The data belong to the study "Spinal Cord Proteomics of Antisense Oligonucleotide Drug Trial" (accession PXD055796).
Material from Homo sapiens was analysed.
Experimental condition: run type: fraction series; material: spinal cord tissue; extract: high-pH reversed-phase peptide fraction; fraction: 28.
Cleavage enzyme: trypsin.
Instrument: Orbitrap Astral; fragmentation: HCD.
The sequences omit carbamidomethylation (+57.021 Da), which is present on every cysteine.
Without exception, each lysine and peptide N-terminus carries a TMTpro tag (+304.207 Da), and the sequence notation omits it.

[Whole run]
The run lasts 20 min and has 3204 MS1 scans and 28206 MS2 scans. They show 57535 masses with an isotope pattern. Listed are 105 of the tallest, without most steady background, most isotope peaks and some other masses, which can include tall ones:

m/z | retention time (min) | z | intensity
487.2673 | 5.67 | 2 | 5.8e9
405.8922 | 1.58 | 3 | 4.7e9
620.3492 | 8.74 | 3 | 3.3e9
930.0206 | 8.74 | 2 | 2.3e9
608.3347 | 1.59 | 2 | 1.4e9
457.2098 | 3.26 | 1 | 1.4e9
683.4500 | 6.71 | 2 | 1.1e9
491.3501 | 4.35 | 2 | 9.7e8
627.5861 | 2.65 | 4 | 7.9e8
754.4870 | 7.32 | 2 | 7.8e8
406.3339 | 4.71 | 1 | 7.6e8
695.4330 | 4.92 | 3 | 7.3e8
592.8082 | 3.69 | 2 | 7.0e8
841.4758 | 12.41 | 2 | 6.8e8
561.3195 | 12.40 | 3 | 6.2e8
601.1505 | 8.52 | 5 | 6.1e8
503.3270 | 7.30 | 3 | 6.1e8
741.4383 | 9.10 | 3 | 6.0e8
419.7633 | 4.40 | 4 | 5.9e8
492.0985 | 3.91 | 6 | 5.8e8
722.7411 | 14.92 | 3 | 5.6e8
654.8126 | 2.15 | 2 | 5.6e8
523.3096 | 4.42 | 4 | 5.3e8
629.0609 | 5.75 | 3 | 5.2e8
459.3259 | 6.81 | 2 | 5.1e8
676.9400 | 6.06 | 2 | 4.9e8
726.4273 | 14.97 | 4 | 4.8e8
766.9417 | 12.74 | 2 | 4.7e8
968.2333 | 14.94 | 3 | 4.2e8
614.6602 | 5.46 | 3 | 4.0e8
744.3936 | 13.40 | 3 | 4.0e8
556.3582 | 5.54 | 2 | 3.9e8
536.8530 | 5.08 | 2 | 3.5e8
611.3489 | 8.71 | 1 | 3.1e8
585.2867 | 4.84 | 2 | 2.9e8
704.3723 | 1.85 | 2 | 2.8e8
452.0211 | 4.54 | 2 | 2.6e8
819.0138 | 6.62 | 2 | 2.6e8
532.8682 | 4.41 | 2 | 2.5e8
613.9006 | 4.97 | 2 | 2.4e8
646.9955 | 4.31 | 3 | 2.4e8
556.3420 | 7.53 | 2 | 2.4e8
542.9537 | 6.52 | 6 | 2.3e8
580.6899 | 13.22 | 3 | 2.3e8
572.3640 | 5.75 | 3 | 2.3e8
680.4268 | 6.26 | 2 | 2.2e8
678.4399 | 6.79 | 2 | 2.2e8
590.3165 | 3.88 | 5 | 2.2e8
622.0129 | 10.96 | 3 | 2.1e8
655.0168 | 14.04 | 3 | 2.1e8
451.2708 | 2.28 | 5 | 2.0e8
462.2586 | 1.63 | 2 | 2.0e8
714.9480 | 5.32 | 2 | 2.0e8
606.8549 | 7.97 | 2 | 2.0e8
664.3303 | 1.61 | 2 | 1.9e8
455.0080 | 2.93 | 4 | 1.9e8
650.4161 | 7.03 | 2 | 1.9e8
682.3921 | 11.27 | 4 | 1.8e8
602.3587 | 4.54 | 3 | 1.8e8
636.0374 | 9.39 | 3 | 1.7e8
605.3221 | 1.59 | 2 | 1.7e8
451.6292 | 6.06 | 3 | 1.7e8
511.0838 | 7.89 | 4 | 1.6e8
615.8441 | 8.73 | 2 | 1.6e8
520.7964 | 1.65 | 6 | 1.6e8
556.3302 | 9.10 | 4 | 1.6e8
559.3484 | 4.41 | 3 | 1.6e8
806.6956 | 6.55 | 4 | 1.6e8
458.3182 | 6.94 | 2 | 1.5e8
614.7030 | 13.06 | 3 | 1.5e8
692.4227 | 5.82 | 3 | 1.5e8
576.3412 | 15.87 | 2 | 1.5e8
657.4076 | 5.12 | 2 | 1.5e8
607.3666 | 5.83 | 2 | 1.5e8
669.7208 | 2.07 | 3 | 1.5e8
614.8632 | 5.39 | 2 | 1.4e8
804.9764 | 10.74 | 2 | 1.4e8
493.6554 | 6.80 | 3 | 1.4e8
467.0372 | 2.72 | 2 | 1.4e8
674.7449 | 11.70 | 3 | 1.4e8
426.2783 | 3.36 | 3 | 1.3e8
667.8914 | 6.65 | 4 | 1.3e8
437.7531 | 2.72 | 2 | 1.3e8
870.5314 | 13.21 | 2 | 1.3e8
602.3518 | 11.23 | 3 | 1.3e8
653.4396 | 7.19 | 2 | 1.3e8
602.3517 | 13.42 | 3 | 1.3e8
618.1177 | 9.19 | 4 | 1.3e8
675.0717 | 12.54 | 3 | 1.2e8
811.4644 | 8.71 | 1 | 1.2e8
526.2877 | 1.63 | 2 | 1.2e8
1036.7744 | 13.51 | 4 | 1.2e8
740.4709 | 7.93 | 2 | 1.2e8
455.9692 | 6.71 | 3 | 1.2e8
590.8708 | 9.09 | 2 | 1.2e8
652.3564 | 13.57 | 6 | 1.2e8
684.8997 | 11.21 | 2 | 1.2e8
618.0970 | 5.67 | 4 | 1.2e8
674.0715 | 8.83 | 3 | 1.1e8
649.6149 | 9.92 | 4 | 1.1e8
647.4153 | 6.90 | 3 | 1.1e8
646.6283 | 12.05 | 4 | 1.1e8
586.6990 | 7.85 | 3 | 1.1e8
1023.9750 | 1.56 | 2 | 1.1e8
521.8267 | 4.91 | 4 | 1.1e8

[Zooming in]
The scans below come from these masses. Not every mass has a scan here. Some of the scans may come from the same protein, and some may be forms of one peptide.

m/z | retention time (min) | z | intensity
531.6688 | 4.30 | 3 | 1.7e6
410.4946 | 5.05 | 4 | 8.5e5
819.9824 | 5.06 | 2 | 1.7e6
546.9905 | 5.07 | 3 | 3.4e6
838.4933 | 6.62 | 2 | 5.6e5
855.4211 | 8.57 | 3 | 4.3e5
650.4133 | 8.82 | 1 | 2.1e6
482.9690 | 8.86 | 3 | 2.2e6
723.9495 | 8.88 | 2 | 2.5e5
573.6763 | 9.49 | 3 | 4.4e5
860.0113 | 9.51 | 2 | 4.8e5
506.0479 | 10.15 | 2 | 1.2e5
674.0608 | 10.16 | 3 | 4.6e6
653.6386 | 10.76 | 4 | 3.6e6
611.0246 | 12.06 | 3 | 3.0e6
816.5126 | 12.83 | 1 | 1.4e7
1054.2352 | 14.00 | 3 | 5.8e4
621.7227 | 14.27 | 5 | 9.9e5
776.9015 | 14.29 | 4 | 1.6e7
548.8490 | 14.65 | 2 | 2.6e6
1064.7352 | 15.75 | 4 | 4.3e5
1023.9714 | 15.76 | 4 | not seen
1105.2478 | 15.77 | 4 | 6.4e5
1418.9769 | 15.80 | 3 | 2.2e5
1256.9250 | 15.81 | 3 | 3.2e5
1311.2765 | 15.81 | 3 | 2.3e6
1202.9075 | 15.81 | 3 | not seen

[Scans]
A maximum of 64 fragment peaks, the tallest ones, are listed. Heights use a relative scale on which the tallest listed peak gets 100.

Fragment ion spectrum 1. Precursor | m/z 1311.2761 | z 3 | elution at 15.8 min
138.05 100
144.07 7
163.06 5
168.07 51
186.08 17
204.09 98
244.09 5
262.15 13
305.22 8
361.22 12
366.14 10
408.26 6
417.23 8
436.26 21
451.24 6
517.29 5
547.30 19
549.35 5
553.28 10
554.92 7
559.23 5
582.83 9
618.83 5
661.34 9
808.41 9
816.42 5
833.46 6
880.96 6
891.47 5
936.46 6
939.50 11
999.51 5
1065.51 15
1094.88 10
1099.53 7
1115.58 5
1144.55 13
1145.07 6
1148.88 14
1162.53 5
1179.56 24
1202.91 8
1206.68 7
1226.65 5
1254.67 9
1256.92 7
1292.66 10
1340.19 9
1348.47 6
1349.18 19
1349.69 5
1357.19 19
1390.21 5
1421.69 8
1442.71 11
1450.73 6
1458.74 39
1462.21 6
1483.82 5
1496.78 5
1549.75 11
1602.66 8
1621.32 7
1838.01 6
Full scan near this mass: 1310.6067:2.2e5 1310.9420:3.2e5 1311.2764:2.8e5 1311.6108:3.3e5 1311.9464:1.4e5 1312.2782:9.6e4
Candidates, best first:
- MLN(+1216.42)TSSLLEQLNEQFNWVSR isolated at M+2	90%
Identified fragments: 138.05 [HexNAc fragment]; 204.09 [HexNAc]; 168.07 [HexNAc-2H2O]; 1458.74 [Y1²⁺]; 1179.56 [y9]; 436.26 [b1]; 1357.19 [Y0²⁺]; 547.30 [y4]; 186.08 [HexNAc-H2O]; 1065.51 [y8]; 262.15 [y2]; 361.22 [y3]; 1549.75 [y12]; 1292.66 [y10]; 366.14 [HexHexNAc]; 661.34 [y5]; 808.41 [y6]; 144.07 [HexNAc fragment]; 936.46 [y7]; 408.26 [a1]; 833.46 [b5-H2O]; 1162.53 [y9-NH3]; 244.09 [int. NE]

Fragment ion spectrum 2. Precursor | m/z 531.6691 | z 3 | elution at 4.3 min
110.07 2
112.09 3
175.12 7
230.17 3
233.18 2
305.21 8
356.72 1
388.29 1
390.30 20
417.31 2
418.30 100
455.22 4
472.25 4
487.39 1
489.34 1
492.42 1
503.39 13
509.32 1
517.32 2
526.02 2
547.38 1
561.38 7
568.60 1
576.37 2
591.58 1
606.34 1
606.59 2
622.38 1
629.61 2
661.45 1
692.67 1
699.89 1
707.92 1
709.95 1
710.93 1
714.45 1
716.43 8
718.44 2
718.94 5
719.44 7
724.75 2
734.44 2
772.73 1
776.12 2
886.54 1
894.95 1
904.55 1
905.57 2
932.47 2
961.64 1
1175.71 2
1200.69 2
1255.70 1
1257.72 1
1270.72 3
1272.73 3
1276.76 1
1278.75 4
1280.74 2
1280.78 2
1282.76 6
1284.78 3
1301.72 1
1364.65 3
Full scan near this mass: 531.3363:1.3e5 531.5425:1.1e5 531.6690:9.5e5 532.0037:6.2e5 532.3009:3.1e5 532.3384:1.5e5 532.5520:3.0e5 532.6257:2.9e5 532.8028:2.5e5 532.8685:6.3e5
Candidates, best first:
- LASLKPAER	98%
Identified fragments: 418.30 [b1]; 390.30 [a1]; 305.21 [intact tag]; 561.38 [b5²⁺]; 175.12 [y1]; 455.22 [y4-NH3]; 472.25 [y4]; 112.09 [imm(R-NH3)]; 1175.71 [y8]; 576.37 [b3]; 709.95 [b8²⁺]; 886.54 [y5-H2O]; 904.55 [y5]; 509.32 [y6²⁺]; 489.34 [b2]

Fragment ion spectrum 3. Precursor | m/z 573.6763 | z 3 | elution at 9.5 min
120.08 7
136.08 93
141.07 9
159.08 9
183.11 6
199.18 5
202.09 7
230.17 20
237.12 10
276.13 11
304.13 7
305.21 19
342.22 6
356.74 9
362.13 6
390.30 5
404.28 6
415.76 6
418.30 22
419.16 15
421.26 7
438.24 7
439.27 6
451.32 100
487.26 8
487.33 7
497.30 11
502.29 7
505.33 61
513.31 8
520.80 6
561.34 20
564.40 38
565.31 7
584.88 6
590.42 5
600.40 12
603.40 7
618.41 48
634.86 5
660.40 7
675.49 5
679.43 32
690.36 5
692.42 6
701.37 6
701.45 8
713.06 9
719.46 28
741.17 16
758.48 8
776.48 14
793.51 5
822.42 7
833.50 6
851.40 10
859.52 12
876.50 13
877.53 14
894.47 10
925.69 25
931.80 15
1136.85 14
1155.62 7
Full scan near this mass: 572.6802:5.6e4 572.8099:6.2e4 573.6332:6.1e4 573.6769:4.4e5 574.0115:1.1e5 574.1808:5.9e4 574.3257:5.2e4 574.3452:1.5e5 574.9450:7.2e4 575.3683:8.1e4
Candidates, best first:
- LSITGTYDLK	99%
Identified fragments: 451.32 [y1]; 136.08 [imm(Y)]; 505.33 [b2]; 618.41 [b3]; 564.40 [y2]; 679.43 [y3]; 719.46 [b4]; 418.30 [b1]; 305.21 [intact tag]; 776.48 [b5]; 877.53 [b6]; 859.52 [b6-H2O]; 600.40 [b3-H2O]; 141.07 [int. TG-H2O]; 159.08 [int. TG]; 701.45 [b4-H2O]; 758.48 [b5-H2O]; 1155.62 [b8]; 590.42 [a3]; 390.30 [a1]

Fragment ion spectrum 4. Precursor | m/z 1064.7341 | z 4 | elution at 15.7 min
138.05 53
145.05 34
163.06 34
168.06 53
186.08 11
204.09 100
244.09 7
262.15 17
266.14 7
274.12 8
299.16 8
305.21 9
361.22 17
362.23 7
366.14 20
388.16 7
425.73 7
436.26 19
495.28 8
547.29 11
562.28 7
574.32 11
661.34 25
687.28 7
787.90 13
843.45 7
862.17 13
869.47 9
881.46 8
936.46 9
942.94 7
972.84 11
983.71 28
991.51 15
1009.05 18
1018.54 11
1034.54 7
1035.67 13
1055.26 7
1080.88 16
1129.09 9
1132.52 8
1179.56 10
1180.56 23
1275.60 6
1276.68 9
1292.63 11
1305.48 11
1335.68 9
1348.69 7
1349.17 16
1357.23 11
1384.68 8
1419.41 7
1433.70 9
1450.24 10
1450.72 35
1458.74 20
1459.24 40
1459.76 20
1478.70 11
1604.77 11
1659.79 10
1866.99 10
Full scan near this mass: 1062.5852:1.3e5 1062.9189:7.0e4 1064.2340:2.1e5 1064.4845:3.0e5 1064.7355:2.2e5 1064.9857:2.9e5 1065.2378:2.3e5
Candidates, best first: no confident match

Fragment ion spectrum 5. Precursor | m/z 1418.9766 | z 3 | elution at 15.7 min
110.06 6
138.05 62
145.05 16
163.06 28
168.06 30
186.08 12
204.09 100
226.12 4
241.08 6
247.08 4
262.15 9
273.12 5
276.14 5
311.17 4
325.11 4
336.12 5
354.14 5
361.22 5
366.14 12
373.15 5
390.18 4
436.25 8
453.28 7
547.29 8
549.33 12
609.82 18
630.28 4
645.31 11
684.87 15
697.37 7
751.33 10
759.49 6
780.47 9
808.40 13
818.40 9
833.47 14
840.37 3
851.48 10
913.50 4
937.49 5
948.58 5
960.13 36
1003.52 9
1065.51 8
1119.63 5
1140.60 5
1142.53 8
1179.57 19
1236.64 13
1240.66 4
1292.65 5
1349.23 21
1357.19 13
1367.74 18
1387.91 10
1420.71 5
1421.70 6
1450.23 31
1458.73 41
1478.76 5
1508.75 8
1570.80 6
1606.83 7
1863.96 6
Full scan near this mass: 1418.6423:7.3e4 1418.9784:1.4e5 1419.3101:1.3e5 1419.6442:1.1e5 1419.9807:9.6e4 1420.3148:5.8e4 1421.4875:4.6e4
Candidates, best first:
- MLN(+1540.53)TSSLLEQLNEQFNWVSR isolated at M+1	90%
Identified fragments: 204.09 [HexNAc]; 138.05 [HexNAc fragment]; 1458.73 [Y1²⁺]; 168.06 [HexNAc-2H2O]; 1179.57 [y9]; 808.40 [y6]; 1357.19 [Y0²⁺]; 366.14 [HexHexNAc]; 186.08 [HexNAc-H2O]; 549.33 [b2]; 262.15 [y2]; 1065.51 [y8]; 436.25 [b1]; 547.29 [y4]; 1421.70 [y11 isotope]; 1420.71 [y11]; 1292.65 [y10]; 361.22 [y3]; 390.18 [int. QFN]

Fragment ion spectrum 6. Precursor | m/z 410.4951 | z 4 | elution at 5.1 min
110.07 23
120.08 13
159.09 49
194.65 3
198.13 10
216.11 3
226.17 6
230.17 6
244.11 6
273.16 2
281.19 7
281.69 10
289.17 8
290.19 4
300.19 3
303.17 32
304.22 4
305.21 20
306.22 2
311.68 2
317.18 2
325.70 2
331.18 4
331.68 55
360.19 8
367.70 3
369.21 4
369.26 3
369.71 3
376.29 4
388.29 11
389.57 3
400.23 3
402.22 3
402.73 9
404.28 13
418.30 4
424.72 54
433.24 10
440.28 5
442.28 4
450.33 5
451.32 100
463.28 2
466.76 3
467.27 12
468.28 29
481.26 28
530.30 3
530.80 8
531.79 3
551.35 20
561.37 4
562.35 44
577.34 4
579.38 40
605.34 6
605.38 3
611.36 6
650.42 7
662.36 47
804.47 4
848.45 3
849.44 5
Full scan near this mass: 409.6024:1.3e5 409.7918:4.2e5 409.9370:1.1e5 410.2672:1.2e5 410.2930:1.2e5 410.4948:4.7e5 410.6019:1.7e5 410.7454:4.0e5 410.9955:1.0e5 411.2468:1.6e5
Candidates, best first:
- YHGWIVQK	99%
Identified fragments: 451.32 [y1]; 331.68 [b3²⁺]; 424.72 [b4²⁺]; 159.09 [imm(W)]; 662.36 [b3]; 562.35 [y2-NH3]; 579.38 [y2]; 303.17 [b2²⁺]; 468.28 [b1]; 481.26 [b5²⁺]; 110.07 [imm(H)]; 305.21 [intact tag]; 530.80 [b6²⁺]; 226.17 [y1²⁺]; 605.34 [b2]; 244.11 [int. GW]; 440.28 [a1]; 561.37 [y2-H2O]; 577.34 [a2]; 290.19 [y2²⁺]; 216.11 [int. GW-CO]

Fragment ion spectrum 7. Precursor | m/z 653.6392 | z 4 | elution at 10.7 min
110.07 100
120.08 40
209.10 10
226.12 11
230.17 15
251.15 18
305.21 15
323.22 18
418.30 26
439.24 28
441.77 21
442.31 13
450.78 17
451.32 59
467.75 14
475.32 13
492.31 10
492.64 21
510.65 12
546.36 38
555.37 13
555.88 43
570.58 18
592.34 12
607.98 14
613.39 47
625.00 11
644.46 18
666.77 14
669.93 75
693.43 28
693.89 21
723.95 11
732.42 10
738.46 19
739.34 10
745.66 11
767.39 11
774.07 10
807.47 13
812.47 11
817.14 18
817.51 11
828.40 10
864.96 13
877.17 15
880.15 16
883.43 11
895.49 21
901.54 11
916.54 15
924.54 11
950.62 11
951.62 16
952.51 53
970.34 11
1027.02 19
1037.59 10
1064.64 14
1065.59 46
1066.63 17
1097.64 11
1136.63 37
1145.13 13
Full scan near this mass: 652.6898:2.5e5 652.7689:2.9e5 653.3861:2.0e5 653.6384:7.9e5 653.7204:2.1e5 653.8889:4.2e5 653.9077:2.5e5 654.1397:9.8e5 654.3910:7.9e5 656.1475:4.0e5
Candidates, best first: unassigned

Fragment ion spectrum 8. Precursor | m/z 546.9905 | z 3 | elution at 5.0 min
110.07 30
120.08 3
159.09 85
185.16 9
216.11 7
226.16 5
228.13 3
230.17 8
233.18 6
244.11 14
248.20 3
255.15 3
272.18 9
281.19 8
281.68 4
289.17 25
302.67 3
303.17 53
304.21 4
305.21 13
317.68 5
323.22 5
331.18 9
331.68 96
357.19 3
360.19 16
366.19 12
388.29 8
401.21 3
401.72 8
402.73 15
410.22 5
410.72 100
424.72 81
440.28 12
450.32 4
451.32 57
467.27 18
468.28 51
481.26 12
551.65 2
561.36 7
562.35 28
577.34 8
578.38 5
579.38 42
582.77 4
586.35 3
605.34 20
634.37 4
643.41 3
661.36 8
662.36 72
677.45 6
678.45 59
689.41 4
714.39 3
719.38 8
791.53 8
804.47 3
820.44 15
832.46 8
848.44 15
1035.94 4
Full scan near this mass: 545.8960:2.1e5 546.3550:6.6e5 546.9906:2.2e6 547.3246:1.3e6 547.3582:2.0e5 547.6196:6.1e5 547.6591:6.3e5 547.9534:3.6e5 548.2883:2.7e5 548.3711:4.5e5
The same neutral mass as scan 6, at another charge and at about the same time. The peaks in common include scan 6's b2²⁺, b3, b3²⁺, b4²⁺, b5²⁺, y1, y1²⁺ and y2.
Candidates, best first:
- YHGWIVQK	99%
Identified fragments: 331.68 [b3²⁺]; 159.09 [imm(W)]; 424.72 [b4²⁺]; 662.36 [b3]; 678.45 [y3]; 451.32 [y1]; 303.17 [b2²⁺]; 468.28 [b1]; 579.38 [y2]; 110.07 [imm(H)]; 562.35 [y2-NH3]; 605.34 [b2]; 820.44 [a4]; 848.44 [b4]; 244.11 [int. GW]; 305.21 [intact tag]; 481.26 [b5²⁺]; 440.28 [a1]; 577.34 [a2]; 791.53 [y4]; 561.36 [y2-H2O]; 216.11 [int. GW-CO]; 226.16 [y1²⁺]; 281.68 [y2-NH3²⁺]; 634.37 [a3]; 357.19 [int. GWI]; 228.13 [int. VQ]; 586.35 [y7²⁺]

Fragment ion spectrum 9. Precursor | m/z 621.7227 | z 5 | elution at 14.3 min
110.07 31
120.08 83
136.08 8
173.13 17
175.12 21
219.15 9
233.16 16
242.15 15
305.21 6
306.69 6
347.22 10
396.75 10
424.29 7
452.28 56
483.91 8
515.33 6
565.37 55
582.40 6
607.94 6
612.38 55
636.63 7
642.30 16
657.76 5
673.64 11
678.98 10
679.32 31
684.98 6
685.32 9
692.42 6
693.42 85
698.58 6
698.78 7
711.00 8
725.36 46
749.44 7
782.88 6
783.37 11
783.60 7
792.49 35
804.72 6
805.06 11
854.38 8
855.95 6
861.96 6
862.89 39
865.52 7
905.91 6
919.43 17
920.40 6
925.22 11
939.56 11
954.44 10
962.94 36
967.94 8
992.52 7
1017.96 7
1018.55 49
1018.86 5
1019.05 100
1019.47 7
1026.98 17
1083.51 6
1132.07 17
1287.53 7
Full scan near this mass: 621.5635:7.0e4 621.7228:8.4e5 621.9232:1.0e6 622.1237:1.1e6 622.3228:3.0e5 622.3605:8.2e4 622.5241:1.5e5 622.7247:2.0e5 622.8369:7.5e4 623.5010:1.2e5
Candidates, best first:
- FIQVFLQSICDGERDENHPNLIR	99%
Identified fragments: 693.42 [b3]; 120.08 [imm(F)]; 452.28 [b1]; 565.37 [b2]; 612.38 [y5]; 725.36 [y12²⁺]; 862.89 [y14²⁺]; 962.94 [y16²⁺]; 792.49 [b4]; 110.07 [imm(H)]; 175.12 [y1]; 919.43 [y15²⁺]; 1026.98 [y17²⁺]; 642.30 [y16³⁺]; 242.15 [int. IQ]; 783.37 [y13²⁺ isotope]; 805.06 [y20³⁺ isotope]; 939.56 [b5]; 954.44 [y16-NH3²⁺]; 685.32 [y17³⁺ isotope]; 854.38 [y14-NH3²⁺]; 483.91 [y12³⁺]; 992.52 [y8]; 749.44 [y6]; 1017.96 [y17-H2O²⁺]; 424.29 [a1]; 305.21 [intact tag]; 306.69 [y5²⁺]; 684.98 [y17³⁺]; 782.88 [y13²⁺]; 1083.51 [y18²⁺]; 804.72 [y20³⁺]; 515.33 [y4]

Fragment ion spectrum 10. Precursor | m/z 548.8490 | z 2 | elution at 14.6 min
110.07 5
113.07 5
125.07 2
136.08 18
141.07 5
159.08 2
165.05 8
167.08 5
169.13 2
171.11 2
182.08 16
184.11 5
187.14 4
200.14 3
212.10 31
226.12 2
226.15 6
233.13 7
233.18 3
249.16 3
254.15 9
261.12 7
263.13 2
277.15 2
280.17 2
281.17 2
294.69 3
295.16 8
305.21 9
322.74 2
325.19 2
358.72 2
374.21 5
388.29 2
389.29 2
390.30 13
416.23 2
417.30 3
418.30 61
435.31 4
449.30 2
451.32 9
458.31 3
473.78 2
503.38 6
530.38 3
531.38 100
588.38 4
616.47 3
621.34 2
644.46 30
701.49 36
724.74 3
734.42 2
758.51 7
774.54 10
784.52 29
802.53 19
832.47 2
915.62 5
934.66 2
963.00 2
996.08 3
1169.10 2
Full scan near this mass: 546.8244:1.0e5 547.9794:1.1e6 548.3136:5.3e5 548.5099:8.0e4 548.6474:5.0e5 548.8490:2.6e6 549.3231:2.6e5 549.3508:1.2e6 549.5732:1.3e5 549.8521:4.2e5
Candidates, best first:
- LLIGTLY	99%
Identified fragments: 531.38 [b2]; 418.30 [b1]; 701.49 [b4]; 644.46 [b3]; 784.52 [b5-H2O]; 802.53 [b5]; 136.08 [imm(Y)]; 182.08 [y1]; 390.30 [a1]; 774.54 [a5]; 305.21 [intact tag]; 295.16 [y2]; 503.38 [a2]; 915.62 [b6]; 141.07 [int. GT-H2O]; 616.47 [a3]; 159.08 [int. GT]; 277.15 [y2-H2O]; 171.11 [int. IG]

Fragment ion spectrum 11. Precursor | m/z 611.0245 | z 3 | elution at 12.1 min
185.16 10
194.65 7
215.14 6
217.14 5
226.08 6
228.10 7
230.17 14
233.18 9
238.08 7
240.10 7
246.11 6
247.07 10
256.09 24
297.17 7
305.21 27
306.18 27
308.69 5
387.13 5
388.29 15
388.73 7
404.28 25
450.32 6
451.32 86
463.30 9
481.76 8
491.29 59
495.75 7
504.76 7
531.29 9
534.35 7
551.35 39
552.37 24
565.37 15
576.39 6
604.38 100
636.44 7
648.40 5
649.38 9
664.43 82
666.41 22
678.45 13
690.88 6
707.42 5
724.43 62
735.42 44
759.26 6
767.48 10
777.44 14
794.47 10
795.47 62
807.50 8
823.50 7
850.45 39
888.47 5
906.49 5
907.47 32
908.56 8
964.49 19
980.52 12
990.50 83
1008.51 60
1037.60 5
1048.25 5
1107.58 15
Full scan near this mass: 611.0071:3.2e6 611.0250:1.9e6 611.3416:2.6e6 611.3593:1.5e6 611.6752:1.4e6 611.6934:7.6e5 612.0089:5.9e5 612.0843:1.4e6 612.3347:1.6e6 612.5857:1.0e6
Candidates, best first:
- VFLMIEQNTK	99%
Identified fragments: 451.32 [y1]; 664.43 [b3]; 795.47 [b4]; 551.35 [b2]; 305.21 [intact tag]; 404.28 [b1]; 552.37 [y2]; 666.41 [y3]; 777.44 [y4-NH3]; 794.47 [y4]; 767.48 [a4]; 649.38 [y3-NH3]; 908.56 [b5]; 388.73 [y4-H2O²⁺]; 534.35 [y2-H2O]; 636.44 [a3]; 648.40 [y3-H2O]; 1037.60 [b6]; 906.49 [y5-NH3]

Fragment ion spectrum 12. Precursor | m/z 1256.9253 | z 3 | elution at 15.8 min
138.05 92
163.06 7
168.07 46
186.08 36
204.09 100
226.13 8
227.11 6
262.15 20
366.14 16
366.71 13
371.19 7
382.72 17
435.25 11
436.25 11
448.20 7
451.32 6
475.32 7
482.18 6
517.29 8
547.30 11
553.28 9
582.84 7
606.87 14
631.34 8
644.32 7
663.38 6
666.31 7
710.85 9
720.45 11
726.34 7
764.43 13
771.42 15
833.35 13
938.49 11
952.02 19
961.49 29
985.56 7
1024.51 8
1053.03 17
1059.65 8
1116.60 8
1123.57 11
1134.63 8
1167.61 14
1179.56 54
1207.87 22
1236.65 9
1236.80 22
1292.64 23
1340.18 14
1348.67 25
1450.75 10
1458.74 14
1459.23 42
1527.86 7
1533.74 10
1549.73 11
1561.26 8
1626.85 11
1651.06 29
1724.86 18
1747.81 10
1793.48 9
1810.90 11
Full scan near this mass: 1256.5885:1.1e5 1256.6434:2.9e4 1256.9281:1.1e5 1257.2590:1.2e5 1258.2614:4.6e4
Candidates, best first: no confident match

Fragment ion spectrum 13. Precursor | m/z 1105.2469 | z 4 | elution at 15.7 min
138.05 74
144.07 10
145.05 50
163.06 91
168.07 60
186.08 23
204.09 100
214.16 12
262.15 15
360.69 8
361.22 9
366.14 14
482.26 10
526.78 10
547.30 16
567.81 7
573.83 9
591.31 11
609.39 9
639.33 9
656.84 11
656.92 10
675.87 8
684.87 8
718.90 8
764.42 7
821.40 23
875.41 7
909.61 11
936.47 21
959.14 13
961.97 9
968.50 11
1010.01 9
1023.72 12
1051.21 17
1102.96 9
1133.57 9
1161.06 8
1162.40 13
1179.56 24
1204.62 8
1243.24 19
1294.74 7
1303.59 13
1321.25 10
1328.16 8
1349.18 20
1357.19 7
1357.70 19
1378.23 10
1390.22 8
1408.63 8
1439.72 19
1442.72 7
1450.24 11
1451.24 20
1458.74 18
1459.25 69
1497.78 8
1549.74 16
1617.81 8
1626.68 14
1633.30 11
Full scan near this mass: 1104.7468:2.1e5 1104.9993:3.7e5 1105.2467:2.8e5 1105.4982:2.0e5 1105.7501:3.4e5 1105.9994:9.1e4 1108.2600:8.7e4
Candidates, best first:
- MLN(+1702.58)TSSLLEQLNEQFNWVSR isolated at M+2	90%
Identified fragments: 204.09 [HexNAc]; 138.05 [HexNAc fragment]; 1459.25 [Y1²⁺ isotope]; 168.07 [HexNAc-2H2O]; 1179.56 [y9]; 186.08 [HexNAc-H2O]; 936.47 [y7]; 1357.70 [Y0²⁺ isotope]; 1458.74 [Y1²⁺]; 547.30 [y4]; 1549.74 [y12]; 262.15 [y2]; 366.14 [HexHexNAc]; 144.07 [HexNAc fragment]; 361.22 [y3]; 1357.19 [Y0²⁺]; 764.42 [b4]

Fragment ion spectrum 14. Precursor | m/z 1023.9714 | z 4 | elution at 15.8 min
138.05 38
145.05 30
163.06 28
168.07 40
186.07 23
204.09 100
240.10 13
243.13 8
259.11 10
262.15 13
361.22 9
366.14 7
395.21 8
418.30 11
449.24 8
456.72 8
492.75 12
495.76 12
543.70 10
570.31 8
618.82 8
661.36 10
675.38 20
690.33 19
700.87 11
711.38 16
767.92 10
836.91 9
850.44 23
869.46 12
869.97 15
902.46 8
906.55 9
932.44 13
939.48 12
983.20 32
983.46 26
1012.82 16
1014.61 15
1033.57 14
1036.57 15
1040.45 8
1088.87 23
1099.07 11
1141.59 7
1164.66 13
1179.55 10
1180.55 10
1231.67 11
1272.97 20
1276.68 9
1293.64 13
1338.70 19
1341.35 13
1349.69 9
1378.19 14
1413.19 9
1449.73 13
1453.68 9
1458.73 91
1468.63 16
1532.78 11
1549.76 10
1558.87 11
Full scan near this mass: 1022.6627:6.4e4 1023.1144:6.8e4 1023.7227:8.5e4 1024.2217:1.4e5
Candidates, best first: no peptide assigned

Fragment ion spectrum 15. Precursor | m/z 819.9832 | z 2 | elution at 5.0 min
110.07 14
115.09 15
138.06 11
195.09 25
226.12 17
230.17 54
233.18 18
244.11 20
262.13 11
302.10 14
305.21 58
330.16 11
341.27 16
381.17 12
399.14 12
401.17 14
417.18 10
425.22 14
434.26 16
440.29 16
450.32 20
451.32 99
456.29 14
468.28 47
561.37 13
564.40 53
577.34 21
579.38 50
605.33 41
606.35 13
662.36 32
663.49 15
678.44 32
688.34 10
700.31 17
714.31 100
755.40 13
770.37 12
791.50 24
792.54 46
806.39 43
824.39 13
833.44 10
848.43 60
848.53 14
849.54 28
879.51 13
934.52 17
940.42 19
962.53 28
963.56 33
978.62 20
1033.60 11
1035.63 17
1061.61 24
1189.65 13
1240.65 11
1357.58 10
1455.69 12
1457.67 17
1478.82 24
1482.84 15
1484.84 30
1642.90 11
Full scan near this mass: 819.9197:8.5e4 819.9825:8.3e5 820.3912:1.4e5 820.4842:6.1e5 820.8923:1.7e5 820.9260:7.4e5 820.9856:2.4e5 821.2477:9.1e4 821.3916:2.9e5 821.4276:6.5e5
The same neutral mass as scan 6, at another charge and at about the same time. Shared peaks include that scan's b1, b2, b3, y1 and y2.
Candidates, best first:
- YHGWIVQK	99%
Identified fragments: 451.32 [y1]; 848.43 [b4]; 305.21 [intact tag]; 579.38 [y2]; 468.28 [b1]; 605.33 [b2]; 662.36 [b3]; 678.44 [y3]; 577.34 [a2]; 440.29 [a1]; 110.07 [imm(H)]; 561.37 [y2-H2O]

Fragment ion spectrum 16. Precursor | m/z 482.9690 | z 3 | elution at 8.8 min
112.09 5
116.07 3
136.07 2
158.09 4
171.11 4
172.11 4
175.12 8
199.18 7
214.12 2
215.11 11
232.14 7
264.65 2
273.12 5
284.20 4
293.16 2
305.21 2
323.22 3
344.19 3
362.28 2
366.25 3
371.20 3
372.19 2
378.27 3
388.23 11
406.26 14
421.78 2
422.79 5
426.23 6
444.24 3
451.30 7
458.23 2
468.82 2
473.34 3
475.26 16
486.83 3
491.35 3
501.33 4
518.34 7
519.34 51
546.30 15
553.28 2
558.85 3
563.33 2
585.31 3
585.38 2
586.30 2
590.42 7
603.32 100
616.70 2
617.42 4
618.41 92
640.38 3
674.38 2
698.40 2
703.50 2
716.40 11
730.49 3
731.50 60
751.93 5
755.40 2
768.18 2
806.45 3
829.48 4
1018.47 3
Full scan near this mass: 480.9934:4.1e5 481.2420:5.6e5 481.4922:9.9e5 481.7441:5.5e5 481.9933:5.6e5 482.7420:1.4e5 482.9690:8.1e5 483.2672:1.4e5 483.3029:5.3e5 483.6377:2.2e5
Candidates, best first:
- TLVLIGASGVGR	99%
Identified fragments: 603.32 [y7]; 618.41 [b3]; 731.50 [b4]; 519.34 [b2]; 475.26 [y5]; 546.30 [y6]; 406.26 [b1]; 215.11 [y2-NH3]; 388.23 [y4]; 716.40 [y8]; 175.12 [y1]; 232.14 [y2]; 590.42 [a3]; 112.09 [imm(R-NH3)]; 273.12 [int. GASG]; 158.09 [y1-NH3]; 829.48 [y9]; 284.20 [int. LIG]; 171.11 [int. IG]; 501.33 [b2-H2O]; 491.35 [a2]; 585.31 [y7-H2O]; 371.20 [y4-NH3]; 378.27 [a1]; 703.50 [a4]; 458.23 [y5-NH3]; 214.12 [int. GVG]; 293.16 [y7-H2O²⁺]; 698.40 [y8-H2O]; 586.30 [y7-NH3]; 264.65 [y6-H2O²⁺]; 305.21 [intact tag]

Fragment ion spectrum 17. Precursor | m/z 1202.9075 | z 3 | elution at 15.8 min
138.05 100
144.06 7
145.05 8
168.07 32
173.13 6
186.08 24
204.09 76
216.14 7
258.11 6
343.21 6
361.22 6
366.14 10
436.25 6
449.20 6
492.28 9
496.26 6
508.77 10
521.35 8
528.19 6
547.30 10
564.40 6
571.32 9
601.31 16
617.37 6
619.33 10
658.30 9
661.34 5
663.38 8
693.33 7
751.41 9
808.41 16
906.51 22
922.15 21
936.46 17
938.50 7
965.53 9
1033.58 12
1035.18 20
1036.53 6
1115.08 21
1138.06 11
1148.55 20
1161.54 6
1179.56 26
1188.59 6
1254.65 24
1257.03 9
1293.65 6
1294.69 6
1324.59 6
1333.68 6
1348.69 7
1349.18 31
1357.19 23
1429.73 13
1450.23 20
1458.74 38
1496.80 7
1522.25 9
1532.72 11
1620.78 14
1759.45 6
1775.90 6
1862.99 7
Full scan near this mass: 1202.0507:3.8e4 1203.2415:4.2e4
Candidates, best first:
- MLN(+892.32)TSSLLEQLNEQFNWVSR isolated at M+1	90%
Identified fragments: 138.05 [HexNAc fragment]; 204.09 [HexNAc]; 1458.74 [Y1²⁺]; 168.07 [HexNAc-2H2O]; 1179.56 [y9]; 186.08 [HexNAc-H2O]; 1357.19 [Y0²⁺]; 1148.55 [Y4³⁺]; 936.46 [y7]; 808.41 [y6]; 1033.58 [b7-H2O]; 1532.72 [y12-NH3]; 366.14 [HexHexNAc]; 547.30 [y4]; 663.38 [b3]; 521.35 [a2]; 144.06 [HexNAc fragment]; 528.19 [Hex2HexNAc]; 436.25 [b1]; 1161.54 [y9-H2O]; 343.21 [y3-H2O]; 361.22 [y3]; 1775.90 [y14]; 661.34 [y5]

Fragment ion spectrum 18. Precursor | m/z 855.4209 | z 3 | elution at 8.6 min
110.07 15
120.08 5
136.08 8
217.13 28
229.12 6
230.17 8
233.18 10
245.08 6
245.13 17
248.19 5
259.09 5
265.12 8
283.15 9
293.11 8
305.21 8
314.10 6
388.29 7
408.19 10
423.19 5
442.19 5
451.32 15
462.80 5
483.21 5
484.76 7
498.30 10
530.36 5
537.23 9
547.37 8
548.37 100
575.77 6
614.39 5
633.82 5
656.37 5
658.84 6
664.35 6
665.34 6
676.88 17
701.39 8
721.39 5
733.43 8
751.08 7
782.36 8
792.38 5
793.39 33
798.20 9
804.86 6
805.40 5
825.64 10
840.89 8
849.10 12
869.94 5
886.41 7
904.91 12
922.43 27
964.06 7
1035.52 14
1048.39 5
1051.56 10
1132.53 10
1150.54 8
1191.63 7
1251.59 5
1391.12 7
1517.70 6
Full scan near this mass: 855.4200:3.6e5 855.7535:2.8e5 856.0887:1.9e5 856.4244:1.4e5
Candidates, best first:
- TEEEELDESNPFYEPK	90%
Identified fragments: 548.37 [y2]; 793.39 [b4]; 922.43 [b5]; 451.32 [y1]; 1035.52 [b6]; 408.19 [int. PFY]; 1132.53 [b7-H2O]; 537.23 [int. PFYE]; 1150.54 [b7]; 136.08 [imm(Y)]; 305.21 [intact tag]; 664.35 [b3]; 530.36 [y2-H2O]; 120.08 [imm(F)]

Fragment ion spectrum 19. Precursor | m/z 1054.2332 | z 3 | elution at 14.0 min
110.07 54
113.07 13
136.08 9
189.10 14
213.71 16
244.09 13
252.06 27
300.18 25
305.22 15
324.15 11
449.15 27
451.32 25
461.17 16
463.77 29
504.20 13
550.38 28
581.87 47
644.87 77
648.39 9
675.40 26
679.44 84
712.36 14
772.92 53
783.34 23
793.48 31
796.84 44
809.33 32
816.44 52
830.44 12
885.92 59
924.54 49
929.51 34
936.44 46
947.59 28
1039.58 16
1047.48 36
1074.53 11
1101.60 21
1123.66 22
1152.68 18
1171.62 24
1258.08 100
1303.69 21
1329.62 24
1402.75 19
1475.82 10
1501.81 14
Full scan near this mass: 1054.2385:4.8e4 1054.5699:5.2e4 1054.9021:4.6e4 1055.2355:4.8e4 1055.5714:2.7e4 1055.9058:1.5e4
Candidates, best first:
- LETYLNLHWANVVYYSPNEVK	99%
Identified fragments: 679.44 [y3]; 644.87 [b8²⁺]; 110.07 [imm(H)]; 924.54 [b5]; 929.51 [b13²⁺]; 793.48 [y4]; 550.38 [y2]; 451.32 [y1]; 1303.69 [y8]; 1402.75 [y9]; 1501.81 [y10]; 830.44 [b11²⁺]; 136.08 [imm(Y)]; 648.39 [b3]

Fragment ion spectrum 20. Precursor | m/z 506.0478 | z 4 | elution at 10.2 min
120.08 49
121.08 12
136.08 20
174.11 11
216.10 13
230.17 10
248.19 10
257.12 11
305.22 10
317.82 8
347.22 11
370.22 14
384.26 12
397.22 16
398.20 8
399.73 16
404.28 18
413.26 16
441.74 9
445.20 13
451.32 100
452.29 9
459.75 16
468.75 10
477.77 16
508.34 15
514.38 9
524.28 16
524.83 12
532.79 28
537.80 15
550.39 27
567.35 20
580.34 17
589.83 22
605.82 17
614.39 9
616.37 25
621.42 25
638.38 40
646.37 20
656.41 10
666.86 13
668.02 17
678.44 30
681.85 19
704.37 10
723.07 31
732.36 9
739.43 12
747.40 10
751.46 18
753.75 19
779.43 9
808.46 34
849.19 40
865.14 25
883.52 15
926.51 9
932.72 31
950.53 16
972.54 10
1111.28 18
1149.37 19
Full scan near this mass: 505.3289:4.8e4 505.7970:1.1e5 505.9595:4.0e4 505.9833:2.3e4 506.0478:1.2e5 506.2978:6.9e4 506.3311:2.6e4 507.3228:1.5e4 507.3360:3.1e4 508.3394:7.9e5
Candidates, best first:
- VYATSQQIFGAVK isolated at M+1	99%
Identified fragments: 451.32 [y1]; 120.08 [imm(F)]; 638.38 [b3]; 808.46 [b5-H2O]; 678.44 [y4]; 550.39 [y2]; 621.42 [y3]; 567.35 [b2]; 136.08 [imm(Y)]; 404.28 [b1]; 413.26 [y5²⁺]; 445.20 [int. TSQQ]; 739.43 [b4]

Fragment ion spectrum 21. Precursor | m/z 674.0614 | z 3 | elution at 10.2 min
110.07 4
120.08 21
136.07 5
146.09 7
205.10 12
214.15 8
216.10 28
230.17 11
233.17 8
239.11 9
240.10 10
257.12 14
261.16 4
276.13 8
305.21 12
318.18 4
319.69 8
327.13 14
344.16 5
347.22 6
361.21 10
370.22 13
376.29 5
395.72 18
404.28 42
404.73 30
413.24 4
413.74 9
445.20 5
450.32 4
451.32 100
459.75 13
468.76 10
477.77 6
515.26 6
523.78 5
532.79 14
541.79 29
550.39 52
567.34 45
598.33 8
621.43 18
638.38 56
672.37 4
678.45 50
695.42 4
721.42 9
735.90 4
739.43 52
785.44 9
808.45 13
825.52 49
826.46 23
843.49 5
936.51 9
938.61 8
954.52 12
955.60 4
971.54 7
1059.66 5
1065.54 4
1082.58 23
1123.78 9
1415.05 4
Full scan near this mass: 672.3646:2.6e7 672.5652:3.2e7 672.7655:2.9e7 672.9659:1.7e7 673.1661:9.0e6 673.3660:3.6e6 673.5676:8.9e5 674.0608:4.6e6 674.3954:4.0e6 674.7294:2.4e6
Candidates, best first:
- VYATSQQIFGAVK	99%
Identified fragments: 451.32 [y1]; 638.38 [b3]; 550.39 [y2]; 739.43 [b4]; 678.45 [y4]; 825.52 [y5]; 567.34 [b2]; 404.28 [b1]; 216.10 [int. SQ]; 826.46 [b5]; 1082.58 [b7]; 120.08 [imm(F)]; 621.43 [y3]; 257.12 [int. QQ]; 808.45 [b5-H2O]; 305.21 [intact tag]; 205.10 [int. FG]; 954.52 [b6]; 721.42 [b4-H2O]; 936.51 [b6-H2O]; 938.61 [y6]; 276.13 [int. FGA]; 376.29 [a1]; 136.07 [imm(Y)]; 344.16 [int. SQQ]; 445.20 [int. TSQQ]; 1065.54 [b7-NH3]; 261.16 [int. IF]; 318.18 [int. IFG]

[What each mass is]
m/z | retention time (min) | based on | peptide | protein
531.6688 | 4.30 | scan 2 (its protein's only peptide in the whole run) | LASLKPAER | VPS18 (rests on one peptide)
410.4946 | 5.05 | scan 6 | YHGWIVQK | GLTP
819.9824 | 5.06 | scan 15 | YHGWIVQK | GLTP
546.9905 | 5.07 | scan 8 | YHGWIVQK | GLTP
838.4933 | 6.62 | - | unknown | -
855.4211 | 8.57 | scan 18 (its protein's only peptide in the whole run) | TEEEELDESNPFYEPK | EHBP1 (rests on one peptide)
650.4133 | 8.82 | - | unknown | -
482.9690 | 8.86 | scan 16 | TLVLIGASGVGR | MPP1
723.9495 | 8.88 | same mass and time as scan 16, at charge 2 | TLVLIGASGVGR | MPP1
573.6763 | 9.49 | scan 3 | LSITGTYDLK | SERPINA1
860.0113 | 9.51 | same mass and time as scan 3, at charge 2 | LSITGTYDLK | SERPINA1
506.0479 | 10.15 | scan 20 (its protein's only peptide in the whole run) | VYATSQQIFGAVK isolated at M+1 | APOOL (rests on one peptide)
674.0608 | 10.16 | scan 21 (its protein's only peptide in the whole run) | VYATSQQIFGAVK | APOOL (rests on one peptide)
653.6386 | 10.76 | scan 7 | unknown | -
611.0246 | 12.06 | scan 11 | VFLMIEQNTK | SERPINA1
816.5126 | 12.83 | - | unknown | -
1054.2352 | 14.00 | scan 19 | LETYLNLHWANVVYYSPNEVK | PON2
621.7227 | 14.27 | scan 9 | FIQVFLQSICDGERDENHPNLIR | GLTP
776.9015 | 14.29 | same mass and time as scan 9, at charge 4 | FIQVFLQSICDGERDENHPNLIR | GLTP
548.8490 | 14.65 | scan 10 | LLIGTLY | PON2
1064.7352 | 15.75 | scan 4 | unknown | -
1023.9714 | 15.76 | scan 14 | unknown | -
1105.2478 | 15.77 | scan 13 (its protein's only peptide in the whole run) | MLN(+1702.58)TSSLLEQLNEQFNWVSR isolated at M+2 | CLU (rests on one peptide)
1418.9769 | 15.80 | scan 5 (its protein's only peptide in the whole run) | MLN(+1540.53)TSSLLEQLNEQFNWVSR isolated at M+1 | CLU (rests on one peptide)
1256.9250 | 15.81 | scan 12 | unknown | -
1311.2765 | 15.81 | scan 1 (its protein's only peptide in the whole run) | MLN(+1216.42)TSSLLEQLNEQFNWVSR isolated at M+2 | CLU (rests on one peptide)
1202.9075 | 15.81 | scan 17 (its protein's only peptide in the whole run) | MLN(+892.32)TSSLLEQLNEQFNWVSR isolated at M+1 | CLU (rests on one peptide)

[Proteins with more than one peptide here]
- Scans 3 and 11: 2 peptides of Alpha-1-antitrypsin (SERPINA1, P01009). These scans cover residues 315-324 and 395-404 of its 418 residues.
- Scans 6, 8, 9 and 15: 2 peptides of Glycolipid transfer protein (GLTP, Q9NZD2). These scans cover residues 103-125 and 139-146 of its 209 residues.
- Scans 10 and 19: 2 peptides of Serum paraoxonase/arylesterase 2 (PON2, Q15165). These scans cover residues 193-213 and 340-346 of its 354 residues.